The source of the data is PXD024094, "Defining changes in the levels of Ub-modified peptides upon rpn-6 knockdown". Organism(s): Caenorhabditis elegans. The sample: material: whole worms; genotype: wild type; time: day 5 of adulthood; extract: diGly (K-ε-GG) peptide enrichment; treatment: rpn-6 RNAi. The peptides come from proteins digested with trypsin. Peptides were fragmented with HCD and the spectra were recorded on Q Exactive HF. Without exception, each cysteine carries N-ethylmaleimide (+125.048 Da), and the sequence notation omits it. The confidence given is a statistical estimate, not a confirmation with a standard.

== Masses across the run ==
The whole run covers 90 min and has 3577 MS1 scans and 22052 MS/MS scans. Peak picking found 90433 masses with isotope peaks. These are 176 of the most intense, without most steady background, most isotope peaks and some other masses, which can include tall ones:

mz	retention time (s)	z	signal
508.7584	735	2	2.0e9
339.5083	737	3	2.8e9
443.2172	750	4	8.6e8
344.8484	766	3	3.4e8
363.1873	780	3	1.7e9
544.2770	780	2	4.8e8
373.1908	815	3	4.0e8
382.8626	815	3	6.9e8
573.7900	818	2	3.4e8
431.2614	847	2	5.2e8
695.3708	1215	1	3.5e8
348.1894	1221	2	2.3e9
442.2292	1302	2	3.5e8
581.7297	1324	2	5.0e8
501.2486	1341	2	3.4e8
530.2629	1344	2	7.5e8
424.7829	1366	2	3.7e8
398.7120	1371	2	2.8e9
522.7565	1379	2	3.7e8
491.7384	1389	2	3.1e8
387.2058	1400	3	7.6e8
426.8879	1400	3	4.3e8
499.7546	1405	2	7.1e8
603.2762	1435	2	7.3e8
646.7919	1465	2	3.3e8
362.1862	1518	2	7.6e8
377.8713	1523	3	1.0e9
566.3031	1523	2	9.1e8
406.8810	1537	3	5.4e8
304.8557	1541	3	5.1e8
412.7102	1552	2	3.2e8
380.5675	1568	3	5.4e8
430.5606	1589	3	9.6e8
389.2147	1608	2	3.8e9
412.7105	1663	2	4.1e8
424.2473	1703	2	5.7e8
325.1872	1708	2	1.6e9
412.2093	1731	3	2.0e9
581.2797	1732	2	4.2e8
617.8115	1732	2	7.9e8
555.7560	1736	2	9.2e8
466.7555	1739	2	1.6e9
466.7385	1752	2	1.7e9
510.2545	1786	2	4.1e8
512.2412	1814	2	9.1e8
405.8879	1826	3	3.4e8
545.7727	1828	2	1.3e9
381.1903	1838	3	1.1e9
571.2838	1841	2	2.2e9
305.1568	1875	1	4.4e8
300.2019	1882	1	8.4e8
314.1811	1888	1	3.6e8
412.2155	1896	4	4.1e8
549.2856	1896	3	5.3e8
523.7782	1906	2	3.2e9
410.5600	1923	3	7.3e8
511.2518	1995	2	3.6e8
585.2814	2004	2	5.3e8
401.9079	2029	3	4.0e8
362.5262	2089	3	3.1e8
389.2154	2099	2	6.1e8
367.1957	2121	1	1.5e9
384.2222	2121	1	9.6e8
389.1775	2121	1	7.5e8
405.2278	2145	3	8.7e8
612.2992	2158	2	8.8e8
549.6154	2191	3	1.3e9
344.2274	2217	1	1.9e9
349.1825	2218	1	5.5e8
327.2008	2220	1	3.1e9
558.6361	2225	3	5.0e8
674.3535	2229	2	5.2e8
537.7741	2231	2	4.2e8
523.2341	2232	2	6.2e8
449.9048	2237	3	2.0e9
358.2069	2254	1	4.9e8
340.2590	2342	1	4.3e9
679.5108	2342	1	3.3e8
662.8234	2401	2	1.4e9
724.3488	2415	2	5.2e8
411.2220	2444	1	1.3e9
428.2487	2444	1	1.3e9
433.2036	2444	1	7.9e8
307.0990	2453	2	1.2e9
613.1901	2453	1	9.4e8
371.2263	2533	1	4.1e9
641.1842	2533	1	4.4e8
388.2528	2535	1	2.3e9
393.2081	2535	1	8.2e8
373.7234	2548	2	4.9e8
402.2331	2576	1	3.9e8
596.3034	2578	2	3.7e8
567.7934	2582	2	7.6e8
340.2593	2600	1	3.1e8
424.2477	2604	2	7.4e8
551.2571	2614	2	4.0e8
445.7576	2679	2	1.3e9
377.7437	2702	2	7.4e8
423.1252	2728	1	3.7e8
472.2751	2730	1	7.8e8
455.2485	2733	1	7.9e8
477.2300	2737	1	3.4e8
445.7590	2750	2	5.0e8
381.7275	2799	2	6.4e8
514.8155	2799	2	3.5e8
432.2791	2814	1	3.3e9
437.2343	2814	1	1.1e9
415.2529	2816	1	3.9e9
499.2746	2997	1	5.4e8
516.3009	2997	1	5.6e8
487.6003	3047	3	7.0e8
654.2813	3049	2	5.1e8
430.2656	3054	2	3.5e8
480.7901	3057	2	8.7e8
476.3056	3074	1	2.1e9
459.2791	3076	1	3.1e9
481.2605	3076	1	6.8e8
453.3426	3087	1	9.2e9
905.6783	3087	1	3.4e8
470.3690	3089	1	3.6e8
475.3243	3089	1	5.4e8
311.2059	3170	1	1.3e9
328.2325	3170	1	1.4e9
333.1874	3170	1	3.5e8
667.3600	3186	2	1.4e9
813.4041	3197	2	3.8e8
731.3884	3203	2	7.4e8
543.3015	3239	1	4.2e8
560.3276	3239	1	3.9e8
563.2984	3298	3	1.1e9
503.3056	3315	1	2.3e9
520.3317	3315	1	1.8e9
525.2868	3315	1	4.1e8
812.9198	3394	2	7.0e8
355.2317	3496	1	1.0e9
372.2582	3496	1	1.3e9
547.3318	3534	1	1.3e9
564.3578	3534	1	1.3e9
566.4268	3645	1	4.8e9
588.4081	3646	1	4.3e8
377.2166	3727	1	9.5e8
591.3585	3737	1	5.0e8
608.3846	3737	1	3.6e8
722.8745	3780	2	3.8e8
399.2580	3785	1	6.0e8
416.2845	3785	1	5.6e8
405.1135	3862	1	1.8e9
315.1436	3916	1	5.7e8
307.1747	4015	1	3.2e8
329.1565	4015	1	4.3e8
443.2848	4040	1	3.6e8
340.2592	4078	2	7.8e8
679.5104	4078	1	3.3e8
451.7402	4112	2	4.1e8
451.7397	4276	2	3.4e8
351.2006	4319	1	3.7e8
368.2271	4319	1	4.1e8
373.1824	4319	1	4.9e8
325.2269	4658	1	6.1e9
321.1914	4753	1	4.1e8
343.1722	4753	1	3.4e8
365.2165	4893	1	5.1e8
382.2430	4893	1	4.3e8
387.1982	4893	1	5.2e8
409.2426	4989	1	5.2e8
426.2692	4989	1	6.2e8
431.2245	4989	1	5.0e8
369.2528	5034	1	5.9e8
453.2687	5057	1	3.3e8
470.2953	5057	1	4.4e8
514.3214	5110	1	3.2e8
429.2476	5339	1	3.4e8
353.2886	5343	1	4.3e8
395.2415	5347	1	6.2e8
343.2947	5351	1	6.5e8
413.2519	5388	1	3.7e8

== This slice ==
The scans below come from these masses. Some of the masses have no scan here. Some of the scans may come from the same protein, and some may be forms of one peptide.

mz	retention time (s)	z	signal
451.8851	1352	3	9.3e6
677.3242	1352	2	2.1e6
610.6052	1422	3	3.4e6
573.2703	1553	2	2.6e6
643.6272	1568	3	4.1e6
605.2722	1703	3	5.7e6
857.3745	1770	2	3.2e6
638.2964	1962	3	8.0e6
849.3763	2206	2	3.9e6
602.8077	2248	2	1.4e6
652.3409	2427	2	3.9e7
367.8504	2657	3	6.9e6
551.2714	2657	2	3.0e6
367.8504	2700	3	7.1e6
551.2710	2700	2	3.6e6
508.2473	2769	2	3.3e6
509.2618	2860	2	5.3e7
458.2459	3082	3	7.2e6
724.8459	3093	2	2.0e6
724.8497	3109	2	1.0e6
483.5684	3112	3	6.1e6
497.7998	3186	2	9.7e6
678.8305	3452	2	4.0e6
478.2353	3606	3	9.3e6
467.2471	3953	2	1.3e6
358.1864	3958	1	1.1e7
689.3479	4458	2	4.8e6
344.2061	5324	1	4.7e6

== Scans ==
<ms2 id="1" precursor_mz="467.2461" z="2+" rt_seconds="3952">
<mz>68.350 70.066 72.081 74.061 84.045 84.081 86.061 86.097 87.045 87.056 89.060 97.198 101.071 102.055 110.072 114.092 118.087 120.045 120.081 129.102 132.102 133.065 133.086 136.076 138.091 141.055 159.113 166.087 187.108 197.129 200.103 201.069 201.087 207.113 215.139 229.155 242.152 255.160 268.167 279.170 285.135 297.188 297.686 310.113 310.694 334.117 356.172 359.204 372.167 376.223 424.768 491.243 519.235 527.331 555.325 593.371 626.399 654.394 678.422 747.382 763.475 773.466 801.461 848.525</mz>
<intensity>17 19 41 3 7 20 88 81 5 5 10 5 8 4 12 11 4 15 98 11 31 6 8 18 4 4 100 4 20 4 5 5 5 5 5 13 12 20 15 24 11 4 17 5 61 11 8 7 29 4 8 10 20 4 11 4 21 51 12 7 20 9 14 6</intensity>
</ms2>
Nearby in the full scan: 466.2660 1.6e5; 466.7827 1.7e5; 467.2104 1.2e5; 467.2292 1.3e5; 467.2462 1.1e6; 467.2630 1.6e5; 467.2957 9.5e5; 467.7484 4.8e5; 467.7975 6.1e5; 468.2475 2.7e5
Annotation:
132.102 y1
229.155 y2
376.223 y3
747.382 y6
187.108 b2
114.092 y1-H2O
159.113 a2
356.172 internal-AHF
372.167 internal-YAH
519.235 internal-YAHF
70.066 imm P
72.081 imm V
86.097 imm L/I
110.072 imm H
120.081 imm F
136.076 imm Y
Best match: SVYAHFPI, probability 25%; or something else, probability 75%
Source protein: Large ribosomal subunit protein uL6 (rpl-9, Q95Y90), if the peptide is right

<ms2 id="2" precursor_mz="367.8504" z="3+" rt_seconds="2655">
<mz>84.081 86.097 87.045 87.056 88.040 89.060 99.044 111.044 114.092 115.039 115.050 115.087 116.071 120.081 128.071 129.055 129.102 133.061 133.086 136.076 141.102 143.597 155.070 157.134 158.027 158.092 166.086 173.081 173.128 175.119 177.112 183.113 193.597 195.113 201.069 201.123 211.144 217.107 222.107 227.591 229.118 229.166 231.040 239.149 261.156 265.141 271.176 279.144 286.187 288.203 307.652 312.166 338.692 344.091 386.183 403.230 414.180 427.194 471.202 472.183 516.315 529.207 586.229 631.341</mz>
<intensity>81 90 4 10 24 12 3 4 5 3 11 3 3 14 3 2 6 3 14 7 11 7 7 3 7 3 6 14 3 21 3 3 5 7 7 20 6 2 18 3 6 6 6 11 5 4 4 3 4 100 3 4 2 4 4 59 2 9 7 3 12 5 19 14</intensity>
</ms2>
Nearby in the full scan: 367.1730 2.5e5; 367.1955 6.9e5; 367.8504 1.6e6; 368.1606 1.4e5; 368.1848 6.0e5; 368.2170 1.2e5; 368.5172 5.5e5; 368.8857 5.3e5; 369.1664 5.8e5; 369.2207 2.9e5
Annotation:
175.119 y1
288.203 y2
403.230 y3
516.315 y4
631.341 y5
471.202 b2
586.229 b3
158.092 y1-NH3
271.176 y2-NH3
227.591 b2-NH3²⁺
201.123 internal-DI-CO
229.118 internal-DI
344.091 internal-CD
86.097 imm L/I
88.040 imm D
Best match: K[GG]CDIDIR, probability 99%
Source protein: Actin-1 (act-1, P0DM41) (or a close relative)

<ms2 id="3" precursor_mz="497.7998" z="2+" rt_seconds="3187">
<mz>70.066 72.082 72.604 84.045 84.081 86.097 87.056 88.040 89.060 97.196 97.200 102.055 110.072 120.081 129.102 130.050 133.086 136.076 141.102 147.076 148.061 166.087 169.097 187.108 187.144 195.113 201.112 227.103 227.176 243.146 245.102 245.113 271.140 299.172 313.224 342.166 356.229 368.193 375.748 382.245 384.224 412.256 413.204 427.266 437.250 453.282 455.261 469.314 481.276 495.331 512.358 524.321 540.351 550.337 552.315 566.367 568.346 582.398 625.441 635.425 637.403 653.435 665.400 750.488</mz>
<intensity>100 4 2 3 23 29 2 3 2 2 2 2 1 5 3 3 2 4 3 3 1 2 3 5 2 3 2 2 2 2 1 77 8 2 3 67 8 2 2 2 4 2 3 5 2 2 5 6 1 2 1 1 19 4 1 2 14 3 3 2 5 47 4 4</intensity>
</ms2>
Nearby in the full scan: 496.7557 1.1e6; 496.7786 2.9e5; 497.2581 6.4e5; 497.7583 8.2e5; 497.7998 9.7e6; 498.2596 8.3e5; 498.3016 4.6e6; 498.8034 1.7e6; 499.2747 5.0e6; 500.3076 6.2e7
Annotation:
148.061 y1
245.113 y2
342.166 y3
413.204 y4
356.229 b2
469.314 b3
582.398 b4
653.435 b5
750.488 b6
375.748 b6²⁺
130.050 y1-H2O
227.103 y2-H2O
635.425 b5-H2O
625.441 a5
141.102 internal-AP-CO
169.097 internal-AP
195.113 internal-PP
227.176 internal-II
540.351 internal-K[GG]IIA
70.066 imm P
84.045 imm E-H2O
86.097 imm L/I
102.055 imm E
Best match: IK[GG]IIAPPE, probability 99%
Source protein: Actin-1 (act-1, P0DM41) (or a close relative)

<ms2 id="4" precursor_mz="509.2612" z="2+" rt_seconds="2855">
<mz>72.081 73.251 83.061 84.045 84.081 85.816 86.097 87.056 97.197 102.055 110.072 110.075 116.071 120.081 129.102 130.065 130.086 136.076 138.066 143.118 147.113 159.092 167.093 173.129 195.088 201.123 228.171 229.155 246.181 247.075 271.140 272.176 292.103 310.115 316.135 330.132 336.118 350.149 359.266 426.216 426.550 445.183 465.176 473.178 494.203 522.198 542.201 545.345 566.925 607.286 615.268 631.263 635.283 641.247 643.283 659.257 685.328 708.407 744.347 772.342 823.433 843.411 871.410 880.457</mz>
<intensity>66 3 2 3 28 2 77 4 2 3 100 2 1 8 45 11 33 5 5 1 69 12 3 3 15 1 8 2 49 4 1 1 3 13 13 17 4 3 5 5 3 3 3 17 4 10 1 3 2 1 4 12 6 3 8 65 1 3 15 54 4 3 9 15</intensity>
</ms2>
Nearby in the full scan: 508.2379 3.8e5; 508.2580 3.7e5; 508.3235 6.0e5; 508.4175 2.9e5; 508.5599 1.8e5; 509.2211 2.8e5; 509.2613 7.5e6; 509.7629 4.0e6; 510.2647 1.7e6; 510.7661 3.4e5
Annotation:
147.113 y1
246.181 y2
359.266 y3
545.345 y4
708.407 y5
823.433 y6
880.457 y7
195.088 b2
310.115 b3
473.178 b4
659.257 b5
330.132 b5²⁺
772.342 b6
871.410 b7
129.102 y1-H2O
130.086 y1-NH3
228.171 y2-H2O
229.155 y2-NH3
292.103 b3-H2O
641.247 b5-H2O
167.093 a2
445.183 a4
631.263 a5
744.347 a6
843.411 a7
336.118 internal-GDY
350.149 internal-YW
465.176 internal-DYW
522.198 internal-GDYW
72.081 imm V
84.081 imm K-NH3
86.097 imm L/I
110.072 imm H
136.076 imm Y
159.092 imm W
Best match: HGDYWIVK, probability 99%
Source protein: Cathepsin L-like (cpl-1, O45734)

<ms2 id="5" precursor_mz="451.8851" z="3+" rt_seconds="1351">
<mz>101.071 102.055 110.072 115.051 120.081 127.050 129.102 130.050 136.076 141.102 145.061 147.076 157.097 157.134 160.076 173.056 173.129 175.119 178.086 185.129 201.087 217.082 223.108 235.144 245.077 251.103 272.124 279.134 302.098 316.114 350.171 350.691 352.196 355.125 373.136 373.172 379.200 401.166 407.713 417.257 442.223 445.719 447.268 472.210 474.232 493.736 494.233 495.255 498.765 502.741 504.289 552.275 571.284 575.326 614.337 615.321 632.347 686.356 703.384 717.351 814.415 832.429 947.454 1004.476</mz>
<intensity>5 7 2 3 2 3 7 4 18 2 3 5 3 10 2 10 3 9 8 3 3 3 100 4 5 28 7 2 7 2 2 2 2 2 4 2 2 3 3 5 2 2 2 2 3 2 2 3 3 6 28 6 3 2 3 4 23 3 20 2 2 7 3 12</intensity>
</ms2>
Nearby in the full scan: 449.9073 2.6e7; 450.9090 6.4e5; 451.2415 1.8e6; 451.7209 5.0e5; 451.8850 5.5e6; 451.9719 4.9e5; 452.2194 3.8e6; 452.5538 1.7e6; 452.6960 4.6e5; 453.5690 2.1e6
Annotation:
175.119 y1
417.257 y2
504.289 y3
632.347 y4
703.384 y5
352.196 y5²⁺
832.429 y6
947.454 y7
474.232 y7²⁺
1004.476 y8
502.741 y8²⁺
552.275 y9²⁺
251.103 b2
350.171 b3
614.337 y4-H2O
615.321 y4-NH3
686.356 y5-NH3
814.415 y6-H2O
407.713 y6-H2O²⁺
493.736 y8-H2O²⁺
494.233 y8-NH3²⁺
223.108 a2
129.102 internal-VG-CO
145.061 internal-GD-CO
157.097 internal-VG
173.056 internal-GD
201.087 internal-EA
217.082 internal-DE-CO
245.077 internal-DE
272.124 internal-VGD
302.098 internal-GDE
316.114 internal-DEA
373.136 internal-GDEA
401.166 internal-VGDE
101.071 imm Q
102.055 imm E
136.076 imm Y
Best match: SYVGDEAQSK[GG]R, probability 99%
Source protein: Actin-1 (act-1, P0DM41) (or a close relative)

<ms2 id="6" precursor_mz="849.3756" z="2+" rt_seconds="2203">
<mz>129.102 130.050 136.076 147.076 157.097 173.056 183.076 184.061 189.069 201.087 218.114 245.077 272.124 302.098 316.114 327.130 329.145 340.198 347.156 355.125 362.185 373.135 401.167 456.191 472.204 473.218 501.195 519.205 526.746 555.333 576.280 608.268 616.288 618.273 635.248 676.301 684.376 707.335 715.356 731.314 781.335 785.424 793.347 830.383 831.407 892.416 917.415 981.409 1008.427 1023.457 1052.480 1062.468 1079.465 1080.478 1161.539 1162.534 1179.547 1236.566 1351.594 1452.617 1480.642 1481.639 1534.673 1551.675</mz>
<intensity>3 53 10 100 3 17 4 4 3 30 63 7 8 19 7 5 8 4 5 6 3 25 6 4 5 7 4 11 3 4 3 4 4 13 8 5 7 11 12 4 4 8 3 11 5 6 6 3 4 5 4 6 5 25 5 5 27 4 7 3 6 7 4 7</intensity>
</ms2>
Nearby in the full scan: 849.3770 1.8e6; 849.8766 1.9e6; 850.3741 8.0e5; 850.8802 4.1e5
Annotation:
147.076 y1
218.114 y2
347.156 y3
519.205 y5
618.273 y6
781.335 y7
157.097 b2
473.218 b5
715.356 b6
830.383 b7
917.415 b8
1080.478 b9
1179.547 b10
1236.566 b11
1351.594 b12
676.301 b12²⁺
1480.642 b13
1551.675 b14
130.050 y1-NH3
201.087 y2-NH3
329.145 y3-H2O
501.195 y5-H2O
456.191 b5-NH3
1062.468 b9-H2O
1161.539 b10-H2O
129.102 a2
1052.480 a9
173.056 internal-GD
189.069 internal-GM
245.077 internal-DE
272.124 internal-VGD
302.098 internal-GDE
316.114 internal-DEA
373.135 internal-GDEA
401.167 internal-VGDE
608.268 internal-K[GG]DSY
136.076 imm Y
1162.534 b10-H2O iso1
1481.639 b13 iso1
Best match: VGMGQK[GG]DSYVGDEAQ, probability 99%
Source protein: Actin-1 (act-1, P0DM41) (or a close relative)

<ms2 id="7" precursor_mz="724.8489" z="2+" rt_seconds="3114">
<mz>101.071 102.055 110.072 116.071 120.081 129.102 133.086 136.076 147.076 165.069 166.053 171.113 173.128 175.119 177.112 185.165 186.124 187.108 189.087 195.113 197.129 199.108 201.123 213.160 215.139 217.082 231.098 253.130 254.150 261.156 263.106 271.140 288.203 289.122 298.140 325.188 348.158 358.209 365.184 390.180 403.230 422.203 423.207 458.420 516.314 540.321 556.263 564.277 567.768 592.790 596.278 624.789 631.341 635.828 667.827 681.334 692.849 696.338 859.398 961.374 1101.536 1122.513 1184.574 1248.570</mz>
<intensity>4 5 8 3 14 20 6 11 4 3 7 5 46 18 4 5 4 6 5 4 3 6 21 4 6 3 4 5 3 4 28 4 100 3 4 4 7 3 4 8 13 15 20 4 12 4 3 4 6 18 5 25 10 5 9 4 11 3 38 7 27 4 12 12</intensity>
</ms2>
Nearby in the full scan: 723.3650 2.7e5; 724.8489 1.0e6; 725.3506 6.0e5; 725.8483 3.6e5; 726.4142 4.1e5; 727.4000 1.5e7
Against scan 2, the neutral mass is about 347.15 Da heavier. Recurring here: scan 2's y1, y2, y3, y4 and y5.
Annotation:
175.119 y1
288.203 y2
403.230 y3
516.314 y4
631.341 y5
859.398 y6
1101.536 y7
1248.570 y8
624.789 y8²⁺
681.334 y9²⁺
201.123 b2
348.158 b3
1184.574 y8-CH4SO
592.790 y8-CH4SO²⁺
173.128 a2
692.849 precursor-CH4SO²⁺
390.180 internal-M[Oxidation]K[GG]
Best match: SIM[Oxidation]K[GG]CDIDIR, probability 99%
Source protein: Actin-1 (act-1, P0DM41) (or a close relative)

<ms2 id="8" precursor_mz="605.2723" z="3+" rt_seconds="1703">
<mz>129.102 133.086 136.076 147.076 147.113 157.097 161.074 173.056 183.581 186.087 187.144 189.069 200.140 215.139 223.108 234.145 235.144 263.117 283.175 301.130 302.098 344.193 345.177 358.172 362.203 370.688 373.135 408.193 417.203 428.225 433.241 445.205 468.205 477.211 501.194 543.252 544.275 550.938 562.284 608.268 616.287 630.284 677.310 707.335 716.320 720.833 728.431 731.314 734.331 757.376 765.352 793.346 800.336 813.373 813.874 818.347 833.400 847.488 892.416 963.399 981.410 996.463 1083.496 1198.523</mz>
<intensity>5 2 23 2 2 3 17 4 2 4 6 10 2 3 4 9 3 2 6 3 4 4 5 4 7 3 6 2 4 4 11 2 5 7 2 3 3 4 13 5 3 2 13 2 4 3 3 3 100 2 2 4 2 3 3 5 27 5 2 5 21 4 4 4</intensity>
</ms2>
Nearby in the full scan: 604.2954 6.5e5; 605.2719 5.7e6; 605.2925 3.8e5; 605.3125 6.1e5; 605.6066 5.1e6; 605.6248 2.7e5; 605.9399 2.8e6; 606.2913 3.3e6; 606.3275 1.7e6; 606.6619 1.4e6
Annotation:
147.113 y1
234.145 y2
362.203 y3
433.241 y4
562.284 y5
677.310 y6
734.331 y7
833.400 y8
417.203 y8²⁺
996.463 y9
1083.496 y10
1198.523 y11
720.833 y12²⁺
813.373 y14²⁺
189.069 b2
616.287 b5
731.314 b6
818.347 b7
981.410 b8
129.102 y1-H2O
344.193 y3-H2O
345.177 y3-NH3
544.275 y5-H2O
716.320 y7-H2O
800.336 b7-H2O
963.399 b8-H2O
161.074 a2
157.097 internal-VG
173.056 internal-GD
186.087 internal-GQ
302.098 internal-GDE
358.172 internal-K[GG]D
373.135 internal-GDEA
428.225 internal-GQK[GG]
445.205 internal-K[GG]DS
543.252 internal-GQK[GG]D
608.268 internal-K[GG]DSY
136.076 imm Y
813.874 y14²⁺ iso1
Best match: GMGQK[GG]DSYVGDEAQSK, probability 99%
Source protein: Actin-1 (act-1, P0DM41) (or a close relative)

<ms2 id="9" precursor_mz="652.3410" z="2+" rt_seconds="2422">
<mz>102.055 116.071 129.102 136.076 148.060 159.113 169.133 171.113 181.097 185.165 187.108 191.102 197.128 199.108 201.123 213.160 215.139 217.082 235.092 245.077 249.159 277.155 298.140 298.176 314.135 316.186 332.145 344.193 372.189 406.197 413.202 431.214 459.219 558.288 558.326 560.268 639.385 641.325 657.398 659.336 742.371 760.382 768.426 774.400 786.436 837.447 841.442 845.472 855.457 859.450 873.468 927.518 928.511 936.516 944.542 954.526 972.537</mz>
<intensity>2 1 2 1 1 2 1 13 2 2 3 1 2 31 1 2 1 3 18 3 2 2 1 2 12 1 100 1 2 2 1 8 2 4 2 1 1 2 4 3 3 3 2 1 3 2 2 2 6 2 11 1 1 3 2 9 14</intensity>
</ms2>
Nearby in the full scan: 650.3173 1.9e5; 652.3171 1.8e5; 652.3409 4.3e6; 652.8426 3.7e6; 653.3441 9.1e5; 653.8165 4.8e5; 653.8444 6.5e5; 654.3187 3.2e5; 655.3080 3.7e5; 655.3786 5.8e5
Annotation:
235.092 y2
332.145 y3
431.214 y4
187.108 b2
558.288 b4
659.336 b5
760.382 b6
873.468 b7
972.537 b8
217.082 y2-H2O
314.135 y3-H2O
413.202 y4-H2O
298.140 b3-H2O
641.325 b5-H2O
742.371 b6-H2O
855.457 b7-H2O
954.526 b8-H2O
159.113 a2
845.472 a7
944.542 a8
169.133 internal-VP-CO
171.113 internal-PT-CO
181.097 internal-PT-H2O
185.165 internal-IV-CO
197.128 internal-VP
199.108 internal-PT
213.160 internal-IV
215.139 internal-TI
298.176 internal-VPT
316.186 internal-TTI
344.193 internal-K[GG]T
372.189 internal-EK[GG]
459.219 internal-SEK[GG]
558.326 internal-K[GG]TTI
560.268 internal-SEK[GG]T
102.055 imm E
Best match: VSEK[GG]TTIVPTD, probability 99%
Source protein: Large ribosomal subunit protein uL6 (rpl-9, Q95Y90)

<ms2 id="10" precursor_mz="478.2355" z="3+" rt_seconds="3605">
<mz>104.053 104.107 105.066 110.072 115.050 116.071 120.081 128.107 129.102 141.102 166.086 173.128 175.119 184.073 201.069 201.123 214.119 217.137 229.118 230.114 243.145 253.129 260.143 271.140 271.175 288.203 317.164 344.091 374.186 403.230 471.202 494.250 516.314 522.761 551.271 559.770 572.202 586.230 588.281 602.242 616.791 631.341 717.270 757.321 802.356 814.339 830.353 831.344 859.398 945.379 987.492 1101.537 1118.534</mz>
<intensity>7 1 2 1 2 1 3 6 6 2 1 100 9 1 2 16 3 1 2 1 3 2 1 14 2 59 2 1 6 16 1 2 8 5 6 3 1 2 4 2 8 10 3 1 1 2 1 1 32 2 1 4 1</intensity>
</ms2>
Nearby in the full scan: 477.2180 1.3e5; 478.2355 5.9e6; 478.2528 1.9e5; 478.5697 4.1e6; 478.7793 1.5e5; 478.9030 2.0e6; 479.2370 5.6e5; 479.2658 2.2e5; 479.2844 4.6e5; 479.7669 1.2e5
Relative to scan 7, this peptide measures about 16.00 Da lighter. Shared peaks include scan 7's b2, y1, y2, y3, y4, y5, y6 and y7. Shifted by that mass, divided by the ion's charge: scan 7's y8²⁺ to 616.791.
Annotation:
175.119 y1
288.203 y2
403.230 y3
516.314 y4
631.341 y5
859.398 y6
1101.537 y7
551.271 y7²⁺
616.791 y8²⁺
201.123 b2
802.356 b5
271.175 y2-NH3
173.128 a2
229.118 internal-DI
344.091 internal-CD
374.186 internal-MK[GG]
471.202 internal-K[GG]C
572.202 internal-CDID
586.230 internal-K[GG]CD
602.242 internal-MK[GG]C
717.270 internal-MK[GG]CD
104.053 imm M
Best match: SIMK[GG]CDIDIR, probability 99%
Source protein: Actin-1 (act-1, P0DM41) (or a close relative)

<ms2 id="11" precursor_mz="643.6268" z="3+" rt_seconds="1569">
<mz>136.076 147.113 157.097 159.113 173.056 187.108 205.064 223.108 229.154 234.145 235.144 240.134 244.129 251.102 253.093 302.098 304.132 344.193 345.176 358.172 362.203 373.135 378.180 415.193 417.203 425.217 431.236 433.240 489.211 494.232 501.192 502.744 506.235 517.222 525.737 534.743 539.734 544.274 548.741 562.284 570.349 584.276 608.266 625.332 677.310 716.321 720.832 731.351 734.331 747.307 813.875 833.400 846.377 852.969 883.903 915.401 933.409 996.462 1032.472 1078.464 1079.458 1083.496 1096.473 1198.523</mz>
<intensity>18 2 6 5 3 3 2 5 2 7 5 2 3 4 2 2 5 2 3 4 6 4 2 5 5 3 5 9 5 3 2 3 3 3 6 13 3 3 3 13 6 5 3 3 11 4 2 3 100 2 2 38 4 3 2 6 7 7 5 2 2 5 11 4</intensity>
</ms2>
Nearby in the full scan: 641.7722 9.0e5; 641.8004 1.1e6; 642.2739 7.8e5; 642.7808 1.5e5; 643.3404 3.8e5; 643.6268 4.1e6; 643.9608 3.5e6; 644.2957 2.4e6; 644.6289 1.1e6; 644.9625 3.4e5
Against scan 8, the neutral mass is about 115.06 Da heavier. The peaks in common include scan 8's y6, y7, y8, y8²⁺, y9, y10, y11 and y12²⁺. Moved by the same mass: that scan's b2 to 304.132 (b3 here), b5 to 731.351 (b6 here), b6 to 846.377 (b7 here), b7 to 933.409 (b8 here), b8 to 1096.473 (b9 here).
Annotation:
147.113 y1
234.145 y2
362.203 y3
433.240 y4
562.284 y5
677.310 y6
734.331 y7
833.400 y8
417.203 y8²⁺
996.462 y9
1083.496 y10
1198.523 y11
720.832 y12²⁺
915.401 y16²⁺
157.097 b2
304.132 b3
489.211 b5
731.351 b6
846.377 b7
933.409 b8
1096.473 b9
548.741 b9²⁺
344.193 y3-H2O
345.176 y3-NH3
544.274 y5-H2O
716.321 y7-H2O
240.134 b3-CH4SO
425.217 b5-CH4SO
1032.472 b9-CH4SO
1078.464 b9-H2O
539.734 b9-H2O²⁺
173.056 internal-GD
205.064 internal-GM[Oxidation]
223.108 internal-SY-CO
251.102 internal-SY
302.098 internal-GDE
358.172 internal-K[GG]D
373.135 internal-GDEA
608.266 internal-K[GG]DSY
136.076 imm Y
1079.458 b9-H2O iso1
Best match: VGM[Oxidation]GQK[GG]DSYVGDEAQSK, probability 99%
Source protein: Actin-1 (act-1, P0DM41) (or a close relative)

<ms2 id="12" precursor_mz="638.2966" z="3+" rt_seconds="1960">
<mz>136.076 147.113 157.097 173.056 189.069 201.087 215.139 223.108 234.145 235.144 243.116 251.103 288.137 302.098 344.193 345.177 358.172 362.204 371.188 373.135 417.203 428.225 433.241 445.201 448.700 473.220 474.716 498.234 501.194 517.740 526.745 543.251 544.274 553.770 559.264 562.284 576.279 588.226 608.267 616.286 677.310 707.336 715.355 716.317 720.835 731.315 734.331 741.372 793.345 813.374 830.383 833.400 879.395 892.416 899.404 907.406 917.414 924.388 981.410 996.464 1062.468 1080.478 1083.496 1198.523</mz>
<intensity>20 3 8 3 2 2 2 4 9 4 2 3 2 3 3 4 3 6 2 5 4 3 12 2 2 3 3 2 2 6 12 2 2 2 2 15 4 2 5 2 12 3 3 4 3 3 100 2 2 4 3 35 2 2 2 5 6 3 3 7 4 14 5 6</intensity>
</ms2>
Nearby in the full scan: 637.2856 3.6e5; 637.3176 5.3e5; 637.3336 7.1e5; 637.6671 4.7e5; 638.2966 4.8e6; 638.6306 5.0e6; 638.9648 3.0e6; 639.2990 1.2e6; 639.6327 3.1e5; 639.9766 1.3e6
Relative to scan 11, this peptide measures about 15.99 Da lighter. Shared peaks include scan 11's y6, y7, y8, y8²⁺, y9, y10, y11 and y12²⁺. Moved by the same mass: that scan's b3 to 288.137, b5 to 473.220, b6 to 715.355, b7 to 830.383, b8 to 917.414.
Annotation:
147.113 y1
234.145 y2
362.204 y3
433.241 y4
562.284 y5
677.310 y6
734.331 y7
833.400 y8
417.203 y8²⁺
996.464 y9
1083.496 y10
1198.523 y11
720.835 y12²⁺
813.374 y14²⁺
907.406 y16²⁺
157.097 b2
288.137 b3
473.220 b5
715.355 b6
830.383 b7
917.414 b8
1080.478 b9
344.193 y3-H2O
345.177 y3-NH3
544.274 y5-H2O
716.317 y7-H2O
899.404 b8-H2O
1062.468 b9-H2O
173.056 internal-GD
189.069 internal-GM
201.087 internal-EA
223.108 internal-SY-CO
251.103 internal-SY
302.098 internal-GDE
358.172 internal-K[GG]D
373.135 internal-GDEA
428.225 internal-GQK[GG]
445.201 internal-K[GG]DS
543.251 internal-GQK[GG]D
559.264 internal-MGQK[GG]
608.267 internal-K[GG]DSY
136.076 imm Y
Best match: VGMGQK[GG]DSYVGDEAQSK, probability 99%
Source protein: Actin-1 (act-1, P0DM41) (or a close relative)

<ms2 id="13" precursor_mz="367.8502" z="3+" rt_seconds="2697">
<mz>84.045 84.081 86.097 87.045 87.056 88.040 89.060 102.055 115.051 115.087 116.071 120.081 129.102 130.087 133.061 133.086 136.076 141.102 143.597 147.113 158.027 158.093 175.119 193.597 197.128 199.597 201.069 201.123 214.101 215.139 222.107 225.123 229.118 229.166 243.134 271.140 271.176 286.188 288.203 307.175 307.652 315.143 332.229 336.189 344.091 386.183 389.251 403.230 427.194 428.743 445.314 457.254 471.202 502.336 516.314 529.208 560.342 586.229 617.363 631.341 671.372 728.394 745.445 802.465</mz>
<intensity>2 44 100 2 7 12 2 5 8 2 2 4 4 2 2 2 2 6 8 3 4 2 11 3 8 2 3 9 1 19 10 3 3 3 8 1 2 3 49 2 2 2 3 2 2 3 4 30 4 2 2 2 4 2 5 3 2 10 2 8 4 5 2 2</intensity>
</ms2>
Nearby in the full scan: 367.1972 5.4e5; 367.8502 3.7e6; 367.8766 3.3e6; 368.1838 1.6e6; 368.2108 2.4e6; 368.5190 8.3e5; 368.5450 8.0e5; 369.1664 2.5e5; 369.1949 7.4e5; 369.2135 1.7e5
The same precursor as scan 2. Recurring here: scan 2's b2, b3, y1, y2, y3, y4 and y5.
Annotation:
175.119 y1
288.203 y2
403.230 y3
516.314 y4
631.341 y5
471.202 b2
586.229 b3
158.093 y1-NH3
271.176 y2-NH3
201.123 internal-DI-CO
229.118 internal-DI
344.091 internal-CD
86.097 imm L/I
88.040 imm D
Best match: K[GG]CDIDIR, probability 99%
Source protein: Actin-1 (act-1, P0DM41) (or a close relative)

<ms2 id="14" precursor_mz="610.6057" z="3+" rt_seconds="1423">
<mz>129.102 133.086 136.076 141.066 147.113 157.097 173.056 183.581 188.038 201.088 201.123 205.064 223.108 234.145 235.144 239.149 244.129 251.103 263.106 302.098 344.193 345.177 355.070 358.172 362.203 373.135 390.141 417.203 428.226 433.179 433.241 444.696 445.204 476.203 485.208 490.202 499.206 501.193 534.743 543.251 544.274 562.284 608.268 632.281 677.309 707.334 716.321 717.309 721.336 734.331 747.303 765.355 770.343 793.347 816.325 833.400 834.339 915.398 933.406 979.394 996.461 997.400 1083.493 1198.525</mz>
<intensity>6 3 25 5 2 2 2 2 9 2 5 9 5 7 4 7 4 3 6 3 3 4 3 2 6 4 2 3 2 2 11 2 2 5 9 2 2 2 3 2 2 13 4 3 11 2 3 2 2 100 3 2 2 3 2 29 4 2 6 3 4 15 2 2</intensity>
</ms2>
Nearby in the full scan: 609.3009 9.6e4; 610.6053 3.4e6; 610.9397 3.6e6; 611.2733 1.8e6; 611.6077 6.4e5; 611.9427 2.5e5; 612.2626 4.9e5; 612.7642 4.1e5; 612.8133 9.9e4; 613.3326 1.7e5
Compared with scan 8, the neutral mass is about 16.00 Da heavier. The peaks in common include that scan's y5, y6, y7, y8, y8²⁺, y9, y10 and y11. Shifted by that mass: that scan's b2 to 205.064, b5 to 632.281, b6 to 747.303, b7 to 834.339, b8 to 997.400.
Annotation:
147.113 y1
234.145 y2
362.203 y3
433.241 y4
562.284 y5
677.309 y6
734.331 y7
833.400 y8
417.203 y8²⁺
996.461 y9
1083.493 y10
1198.525 y11
205.064 b2
390.141 b4
632.281 b5
747.303 b6
834.339 b7
997.400 b8
499.206 b8²⁺
129.102 y1-H2O
344.193 y3-H2O
345.177 y3-NH3
544.274 y5-H2O
716.321 y7-H2O
717.309 y7-NH3
141.066 b2-CH4SO
770.343 b7-CH4SO
816.325 b7-H2O
933.406 b8-CH4SO
979.394 b8-H2O
490.202 b8-H2O²⁺
915.398 precursor²⁺
157.097 internal-VG
173.056 internal-GD
201.088 internal-EA
223.108 internal-SY-CO
251.103 internal-SY
302.098 internal-GDE
358.172 internal-K[GG]D
373.135 internal-GDEA
428.226 internal-GQK[GG]
445.204 internal-K[GG]DS
543.251 internal-GQK[GG]D
608.268 internal-K[GG]DSY
136.076 imm Y
Best match: GM[Oxidation]GQK[GG]DSYVGDEAQSK, probability 99%
Source protein: Actin-1 (act-1, P0DM41) (or a close relative)

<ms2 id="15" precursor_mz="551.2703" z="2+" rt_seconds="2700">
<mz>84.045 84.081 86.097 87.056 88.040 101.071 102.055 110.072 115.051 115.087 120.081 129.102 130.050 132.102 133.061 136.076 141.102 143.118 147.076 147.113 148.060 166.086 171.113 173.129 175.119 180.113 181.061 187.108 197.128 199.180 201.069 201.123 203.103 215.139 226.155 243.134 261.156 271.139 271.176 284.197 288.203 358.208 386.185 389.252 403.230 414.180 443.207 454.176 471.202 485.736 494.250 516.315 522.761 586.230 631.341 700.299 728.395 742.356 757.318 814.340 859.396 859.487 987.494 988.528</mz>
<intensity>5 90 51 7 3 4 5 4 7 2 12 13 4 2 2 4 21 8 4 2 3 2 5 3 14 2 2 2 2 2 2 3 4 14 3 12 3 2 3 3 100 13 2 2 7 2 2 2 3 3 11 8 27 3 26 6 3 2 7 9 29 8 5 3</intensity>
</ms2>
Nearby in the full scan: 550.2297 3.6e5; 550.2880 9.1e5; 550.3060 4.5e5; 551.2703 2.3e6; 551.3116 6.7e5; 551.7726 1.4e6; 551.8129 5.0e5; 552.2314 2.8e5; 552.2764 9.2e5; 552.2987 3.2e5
The same neutral mass as scan 13, at another charge and at about the same time. Shared peaks include scan 13's b2, b3, y1, y2, y3, y4 and y5.
Annotation:
175.119 y1
288.203 y2
403.230 y3
516.315 y4
631.341 y5
859.396 y6
471.202 b2
586.230 b3
814.340 b5
271.176 y2-NH3
454.176 b2-NH3
443.207 a2
86.097 imm L/I
88.040 imm D
Best match: K[GG]CDIDIR, probability 99%
Source protein: Actin-1 (act-1, P0DM41) (or a close relative)

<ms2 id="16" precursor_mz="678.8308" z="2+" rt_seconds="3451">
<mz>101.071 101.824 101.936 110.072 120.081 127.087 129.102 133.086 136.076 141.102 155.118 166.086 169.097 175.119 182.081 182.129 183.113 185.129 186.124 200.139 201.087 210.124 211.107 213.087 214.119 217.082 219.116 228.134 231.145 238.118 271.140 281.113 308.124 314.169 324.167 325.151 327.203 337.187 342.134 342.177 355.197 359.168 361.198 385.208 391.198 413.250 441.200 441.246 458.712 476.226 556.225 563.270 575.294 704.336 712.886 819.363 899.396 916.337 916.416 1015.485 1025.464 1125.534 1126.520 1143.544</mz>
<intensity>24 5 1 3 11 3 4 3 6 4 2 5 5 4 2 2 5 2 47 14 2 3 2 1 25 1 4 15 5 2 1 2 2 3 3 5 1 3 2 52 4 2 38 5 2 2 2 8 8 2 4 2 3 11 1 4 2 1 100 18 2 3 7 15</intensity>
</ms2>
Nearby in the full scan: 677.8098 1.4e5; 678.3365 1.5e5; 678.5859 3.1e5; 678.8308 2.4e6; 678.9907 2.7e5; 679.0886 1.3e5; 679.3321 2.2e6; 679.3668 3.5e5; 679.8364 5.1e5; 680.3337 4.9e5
Annotation:
175.119 y1
361.198 y2
476.226 y3
575.294 y4
704.336 y5
819.363 y6
916.416 y7
458.712 y7²⁺
1015.485 y8
1143.544 y9
214.119 b2
342.177 b3
441.246 b4
899.396 y7-NH3
1125.534 y9-H2O
1126.520 y9-NH3
563.270 y9-H2O²⁺
324.167 b3-H2O
325.151 b3-NH3
186.124 a2
413.250 a4
200.139 internal-VQ-CO
213.087 internal-PD
228.134 internal-VQ
327.203 internal-VQV
441.200 internal-VPDE
556.225 internal-PDEVD
101.071 imm Q
Best match: NVQVPDEVDWR, probability 99%
Source protein: Cathepsin L-like (cpl-1, O45734)

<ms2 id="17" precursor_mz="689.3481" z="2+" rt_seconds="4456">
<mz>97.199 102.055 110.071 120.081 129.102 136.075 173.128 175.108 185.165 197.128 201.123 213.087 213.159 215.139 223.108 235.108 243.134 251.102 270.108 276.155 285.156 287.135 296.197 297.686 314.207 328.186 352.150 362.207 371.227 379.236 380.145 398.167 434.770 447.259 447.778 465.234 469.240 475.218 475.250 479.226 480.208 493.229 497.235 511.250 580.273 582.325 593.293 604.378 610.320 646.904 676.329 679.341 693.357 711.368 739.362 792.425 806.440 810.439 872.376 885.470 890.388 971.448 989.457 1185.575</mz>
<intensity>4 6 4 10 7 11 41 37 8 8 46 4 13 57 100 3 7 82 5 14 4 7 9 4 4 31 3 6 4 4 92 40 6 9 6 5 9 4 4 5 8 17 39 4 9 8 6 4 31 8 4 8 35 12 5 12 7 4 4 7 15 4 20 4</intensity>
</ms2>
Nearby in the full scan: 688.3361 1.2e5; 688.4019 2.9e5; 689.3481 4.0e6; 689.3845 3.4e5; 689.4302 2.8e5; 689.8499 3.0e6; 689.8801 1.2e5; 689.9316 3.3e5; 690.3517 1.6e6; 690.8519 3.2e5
Annotation:
175.108 y2
276.155 y3
885.470 y9
251.102 b2
380.145 b3
493.229 b4
890.388 b8
989.457 b9
371.227 y4-H2O
475.218 b4-H2O
872.376 b8-H2O
971.448 b9-H2O
1185.575 b11-H2O
223.108 a2
352.150 a3
465.234 a4
173.128 internal-TV-CO
185.165 internal-VI-CO
197.128 internal-IT-H2O
201.123 internal-TV
213.087 internal-PD
213.159 internal-VI
215.139 internal-IT
243.134 internal-EL
270.108 internal-PDG
285.156 internal-GQV
296.197 internal-VIT-H2O
314.207 internal-VIT
398.167 internal-PDGQ
497.235 internal-PDGQV
610.320 internal-PDGQVI
102.055 imm E
136.075 imm Y
Best match: SYELPDGQVITVG, probability 99%
Source protein: Actin-1 (act-1, P0DM41) (or a close relative)

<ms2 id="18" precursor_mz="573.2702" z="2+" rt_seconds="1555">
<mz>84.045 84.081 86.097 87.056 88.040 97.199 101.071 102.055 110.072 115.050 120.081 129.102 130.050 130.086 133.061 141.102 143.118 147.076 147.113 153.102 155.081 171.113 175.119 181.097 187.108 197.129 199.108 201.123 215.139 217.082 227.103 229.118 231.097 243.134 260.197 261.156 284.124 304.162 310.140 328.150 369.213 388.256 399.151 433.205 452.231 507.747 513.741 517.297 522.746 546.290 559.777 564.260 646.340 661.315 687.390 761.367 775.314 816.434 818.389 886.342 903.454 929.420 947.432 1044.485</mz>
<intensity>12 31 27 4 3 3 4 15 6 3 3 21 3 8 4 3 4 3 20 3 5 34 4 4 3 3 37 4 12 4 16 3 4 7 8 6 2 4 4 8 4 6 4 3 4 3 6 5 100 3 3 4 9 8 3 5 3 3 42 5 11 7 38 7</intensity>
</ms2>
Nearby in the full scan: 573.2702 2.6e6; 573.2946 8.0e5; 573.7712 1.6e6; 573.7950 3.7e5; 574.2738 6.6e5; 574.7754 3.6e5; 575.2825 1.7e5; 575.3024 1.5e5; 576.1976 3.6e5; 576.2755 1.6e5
Annotation:
147.113 y1
260.197 y2
388.256 y3
517.297 y4
646.340 y5
761.367 y6
818.389 y7
947.432 y8
1044.485 y9
522.746 y9²⁺
199.108 b2
328.150 b3
886.342 b8
129.102 y1-H2O
130.086 y1-NH3
929.420 y8-H2O
513.741 y9-H2O²⁺
181.097 b2-H2O
310.140 b3-H2O
171.113 a2
564.260 precursor-H2O²⁺
227.103 internal-PE
284.124 internal-PEG
399.151 internal-PEGD
84.045 imm E-H2O
84.081 imm K-NH3
86.097 imm L/I
88.040 imm D
101.071 imm Q
102.055 imm E
Best match: TPEGDEEQLK, probability 99%
Source protein: Cathepsin L-like (cpl-1, O45734)

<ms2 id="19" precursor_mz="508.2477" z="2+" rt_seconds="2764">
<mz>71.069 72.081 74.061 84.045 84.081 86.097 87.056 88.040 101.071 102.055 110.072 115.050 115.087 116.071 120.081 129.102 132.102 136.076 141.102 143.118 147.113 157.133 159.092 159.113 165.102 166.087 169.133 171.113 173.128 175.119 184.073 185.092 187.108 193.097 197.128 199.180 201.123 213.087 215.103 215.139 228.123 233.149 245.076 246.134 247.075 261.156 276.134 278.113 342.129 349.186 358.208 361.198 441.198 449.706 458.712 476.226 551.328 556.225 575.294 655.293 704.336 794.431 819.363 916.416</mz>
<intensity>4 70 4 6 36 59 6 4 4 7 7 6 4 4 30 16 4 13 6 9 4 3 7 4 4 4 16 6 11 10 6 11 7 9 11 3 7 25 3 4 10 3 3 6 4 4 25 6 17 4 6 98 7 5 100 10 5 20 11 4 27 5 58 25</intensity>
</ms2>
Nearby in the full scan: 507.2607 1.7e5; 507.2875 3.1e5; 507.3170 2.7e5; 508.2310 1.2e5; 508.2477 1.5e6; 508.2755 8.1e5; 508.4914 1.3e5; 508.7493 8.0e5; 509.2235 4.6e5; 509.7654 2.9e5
Against scan 16, this peptide measures about 341.17 Da lighter. The peaks in common include that scan's y1, y2, y3, y4, y5, y6, y7 and y7²⁺.
Annotation:
175.119 y1
361.198 y2
476.226 y3
575.294 y4
704.336 y5
819.363 y6
916.416 y7
458.712 y7²⁺
197.128 b2
441.198 b4
655.293 b6
449.706 y7-H2O²⁺
169.133 a2
185.092 internal-PD-CO
187.108 internal-VD-CO
213.087 internal-PD
215.103 internal-VD
245.076 internal-DE
342.129 internal-PDE
556.225 internal-PDEVD
72.081 imm V
84.045 imm E-H2O
88.040 imm D
102.055 imm E
159.092 imm W
Best match: VPDEVDWR, probability 99%
Source protein: Cathepsin L-like (cpl-1, O45734)

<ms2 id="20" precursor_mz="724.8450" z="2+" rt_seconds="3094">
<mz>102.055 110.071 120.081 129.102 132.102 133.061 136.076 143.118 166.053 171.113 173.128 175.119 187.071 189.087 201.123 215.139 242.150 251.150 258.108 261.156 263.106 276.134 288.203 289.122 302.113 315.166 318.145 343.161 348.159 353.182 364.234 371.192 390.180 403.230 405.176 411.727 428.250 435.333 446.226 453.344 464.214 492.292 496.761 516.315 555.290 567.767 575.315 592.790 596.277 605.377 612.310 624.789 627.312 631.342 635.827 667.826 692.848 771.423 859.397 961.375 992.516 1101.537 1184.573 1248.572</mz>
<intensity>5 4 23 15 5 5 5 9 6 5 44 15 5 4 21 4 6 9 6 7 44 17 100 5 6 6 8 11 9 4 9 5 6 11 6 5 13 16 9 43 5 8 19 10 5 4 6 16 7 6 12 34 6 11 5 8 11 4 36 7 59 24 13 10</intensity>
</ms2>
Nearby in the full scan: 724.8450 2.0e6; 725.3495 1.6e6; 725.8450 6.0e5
Same precursor as scan 7 and at about the same time. Shared peaks include that scan's y2, y3, y4, y5, y6, y7, y8 and y8²⁺.
Annotation:
175.119 y1
288.203 y2
403.230 y3
516.315 y4
631.342 y5
859.397 y6
1101.537 y7
1248.572 y8
624.789 y8²⁺
201.123 b2
348.159 b3
1184.573 y8-CH4SO
592.790 y8-CH4SO²⁺
173.128 a2
692.848 precursor-CH4SO²⁺
Best match: SIM[Oxidation]K[GG]CDIDIR, probability 99%
Source protein: Actin-1 (act-1, P0DM41) (or a close relative)

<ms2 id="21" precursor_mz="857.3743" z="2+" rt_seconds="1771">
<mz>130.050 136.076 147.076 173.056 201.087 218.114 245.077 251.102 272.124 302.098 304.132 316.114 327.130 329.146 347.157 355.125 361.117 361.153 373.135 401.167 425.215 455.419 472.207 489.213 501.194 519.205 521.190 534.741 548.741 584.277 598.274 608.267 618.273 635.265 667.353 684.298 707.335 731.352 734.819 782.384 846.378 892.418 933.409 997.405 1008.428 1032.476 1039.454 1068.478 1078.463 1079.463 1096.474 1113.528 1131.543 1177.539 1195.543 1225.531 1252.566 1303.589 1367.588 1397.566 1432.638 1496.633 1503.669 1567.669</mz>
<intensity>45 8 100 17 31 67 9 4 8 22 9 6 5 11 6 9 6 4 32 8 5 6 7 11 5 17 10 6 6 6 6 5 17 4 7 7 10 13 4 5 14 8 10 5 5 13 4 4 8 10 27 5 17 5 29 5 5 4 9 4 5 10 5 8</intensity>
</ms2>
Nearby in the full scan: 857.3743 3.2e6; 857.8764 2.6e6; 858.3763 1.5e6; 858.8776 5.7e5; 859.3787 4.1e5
Against scan 6, the neutral mass is about 16.00 Da heavier. Recurring here: scan 6's y1, y2, y3, y5 and y6. Moved by the same mass: scan 6's b5 to 489.213, b6 to 731.352, b7 to 846.378, b8 to 933.409, b9 to 1096.474.
Annotation:
147.076 y1
218.114 y2
347.157 y3
519.205 y5
618.273 y6
1225.531 y10
304.132 b3
361.153 b4
489.213 b5
731.352 b6
846.378 b7
933.409 b8
1096.474 b9
548.741 b9²⁺
1195.543 b10
598.274 b10²⁺
1252.566 b11
1367.588 b12
684.298 b12²⁺
1496.633 b13
1567.669 b14
130.050 y1-NH3
201.087 y2-NH3
329.146 y3-H2O
501.194 y5-H2O
425.215 b5-CH4SO
667.353 b6-CH4SO
782.384 b7-CH4SO
1032.476 b9-CH4SO
1078.463 b9-H2O
1131.543 b10-CH4SO
1177.539 b10-H2O
1303.589 b12-CH4SO
1432.638 b13-CH4SO
1503.669 b14-CH4SO
1068.478 a9
173.056 internal-GD
245.077 internal-DE
251.102 internal-SY
272.124 internal-VGD
302.098 internal-GDE
316.114 internal-DEA
373.135 internal-GDEA
401.167 internal-VGDE
608.267 internal-K[GG]DSY
136.076 imm Y
1079.463 b9-H2O iso1
Best match: VGM[Oxidation]GQK[GG]DSYVGDEAQ, probability 99%
Source protein: Actin-1 (act-1, P0DM41) (or a close relative)

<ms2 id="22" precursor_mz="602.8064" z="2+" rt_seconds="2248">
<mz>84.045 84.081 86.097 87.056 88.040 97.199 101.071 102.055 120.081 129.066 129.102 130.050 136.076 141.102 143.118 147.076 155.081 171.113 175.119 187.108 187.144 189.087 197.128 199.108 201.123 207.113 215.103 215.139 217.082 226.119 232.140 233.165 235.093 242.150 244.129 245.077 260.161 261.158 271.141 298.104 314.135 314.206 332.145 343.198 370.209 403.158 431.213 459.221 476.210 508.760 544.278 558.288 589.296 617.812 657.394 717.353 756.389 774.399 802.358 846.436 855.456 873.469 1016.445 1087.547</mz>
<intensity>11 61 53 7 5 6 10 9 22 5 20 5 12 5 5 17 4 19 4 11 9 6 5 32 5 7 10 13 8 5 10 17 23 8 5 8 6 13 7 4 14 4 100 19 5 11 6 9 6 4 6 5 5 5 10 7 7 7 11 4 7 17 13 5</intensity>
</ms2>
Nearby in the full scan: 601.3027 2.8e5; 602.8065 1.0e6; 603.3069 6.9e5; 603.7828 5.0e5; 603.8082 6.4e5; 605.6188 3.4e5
Compared with scan 9, this peptide measures about 99.07 Da lighter. Shared peaks include scan 9's y2, y3 and y4. Moved by the same mass: that scan's b4 to 459.221 (b3 here), b7 to 774.399 (b6 here), b8 to 873.469 (b7 here).
Annotation:
235.093 y2
332.145 y3
431.213 y4
217.082 b2
459.221 b3
774.399 b6
873.469 b7
314.135 y3-H2O
756.389 b6-H2O
855.456 b7-H2O
189.087 a2
314.206 internal-TIV
84.045 imm E-H2O
86.097 imm L/I
88.040 imm D
102.055 imm E
Best match: SEK[GG]TTIVPTD, probability 99%
Source protein: Large ribosomal subunit protein uL6 (rpl-9, Q95Y90)

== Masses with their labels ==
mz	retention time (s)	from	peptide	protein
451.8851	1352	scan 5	SYVGDEAQSK[GG]R	act-1 (or a close relative)
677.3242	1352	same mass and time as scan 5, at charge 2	SYVGDEAQSK[GG]R	act-1 (or a close relative)
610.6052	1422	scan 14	GM[Oxidation]GQK[GG]DSYVGDEAQSK	act-1 (or a close relative)
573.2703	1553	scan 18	TPEGDEEQLK	cpl-1
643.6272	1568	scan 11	VGM[Oxidation]GQK[GG]DSYVGDEAQSK	act-1 (or a close relative)
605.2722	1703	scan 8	GMGQK[GG]DSYVGDEAQSK	act-1 (or a close relative)
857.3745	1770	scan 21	VGM[Oxidation]GQK[GG]DSYVGDEAQ	act-1 (or a close relative)
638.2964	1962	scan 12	VGMGQK[GG]DSYVGDEAQSK	act-1 (or a close relative)
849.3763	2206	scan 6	VGMGQK[GG]DSYVGDEAQ	act-1 (or a close relative)
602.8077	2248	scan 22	SEK[GG]TTIVPTD	rpl-9
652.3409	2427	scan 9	VSEK[GG]TTIVPTD	rpl-9
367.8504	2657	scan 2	K[GG]CDIDIR	act-1 (or a close relative)
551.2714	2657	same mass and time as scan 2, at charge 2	K[GG]CDIDIR	act-1 (or a close relative)
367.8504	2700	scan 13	K[GG]CDIDIR	act-1 (or a close relative)
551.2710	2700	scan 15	K[GG]CDIDIR	act-1 (or a close relative)
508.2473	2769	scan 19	VPDEVDWR	cpl-1
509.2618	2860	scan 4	HGDYWIVK	cpl-1
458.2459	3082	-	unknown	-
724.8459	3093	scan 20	SIM[Oxidation]K[GG]CDIDIR	act-1 (or a close relative)
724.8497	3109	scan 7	SIM[Oxidation]K[GG]CDIDIR	act-1 (or a close relative)
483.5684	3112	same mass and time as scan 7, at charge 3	SIM[Oxidation]K[GG]CDIDIR	act-1 (or a close relative)
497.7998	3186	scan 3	IK[GG]IIAPPE	act-1 (or a close relative)
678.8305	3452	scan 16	NVQVPDEVDWR	cpl-1
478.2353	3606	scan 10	SIMK[GG]CDIDIR	act-1 (or a close relative)
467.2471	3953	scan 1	SVYAHFPI (only a guess)	rpl-9, if the peptide is right
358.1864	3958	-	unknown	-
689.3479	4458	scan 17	SYELPDGQVITVG	act-1 (or a close relative)
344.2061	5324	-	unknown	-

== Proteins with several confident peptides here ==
- Scans 2, 3, 5, 6, 7, 8, 10, 11, 12, 13, 14, 15, 17, 20 and 21: 8 peptides of Actin-1 (act-1, P0DM41). These scans cover residues 46-63, 240-252, 282-291 and 328-335 of its 376 residues. Each could also come from a close relative.
- Scans 4, 16, 18 and 19: 4 peptides of Cathepsin L-like (cpl-1, O45734). These scans cover residues 117-127, 234-243 and 296-303 of its 337 residues.
- Scans 9 and 22: 2 peptides of Large ribosomal subunit protein uL6 (rpl-9, Q95Y90). These scans cover residues 179-189 of its 189 residues. Scan 1 may belong here too.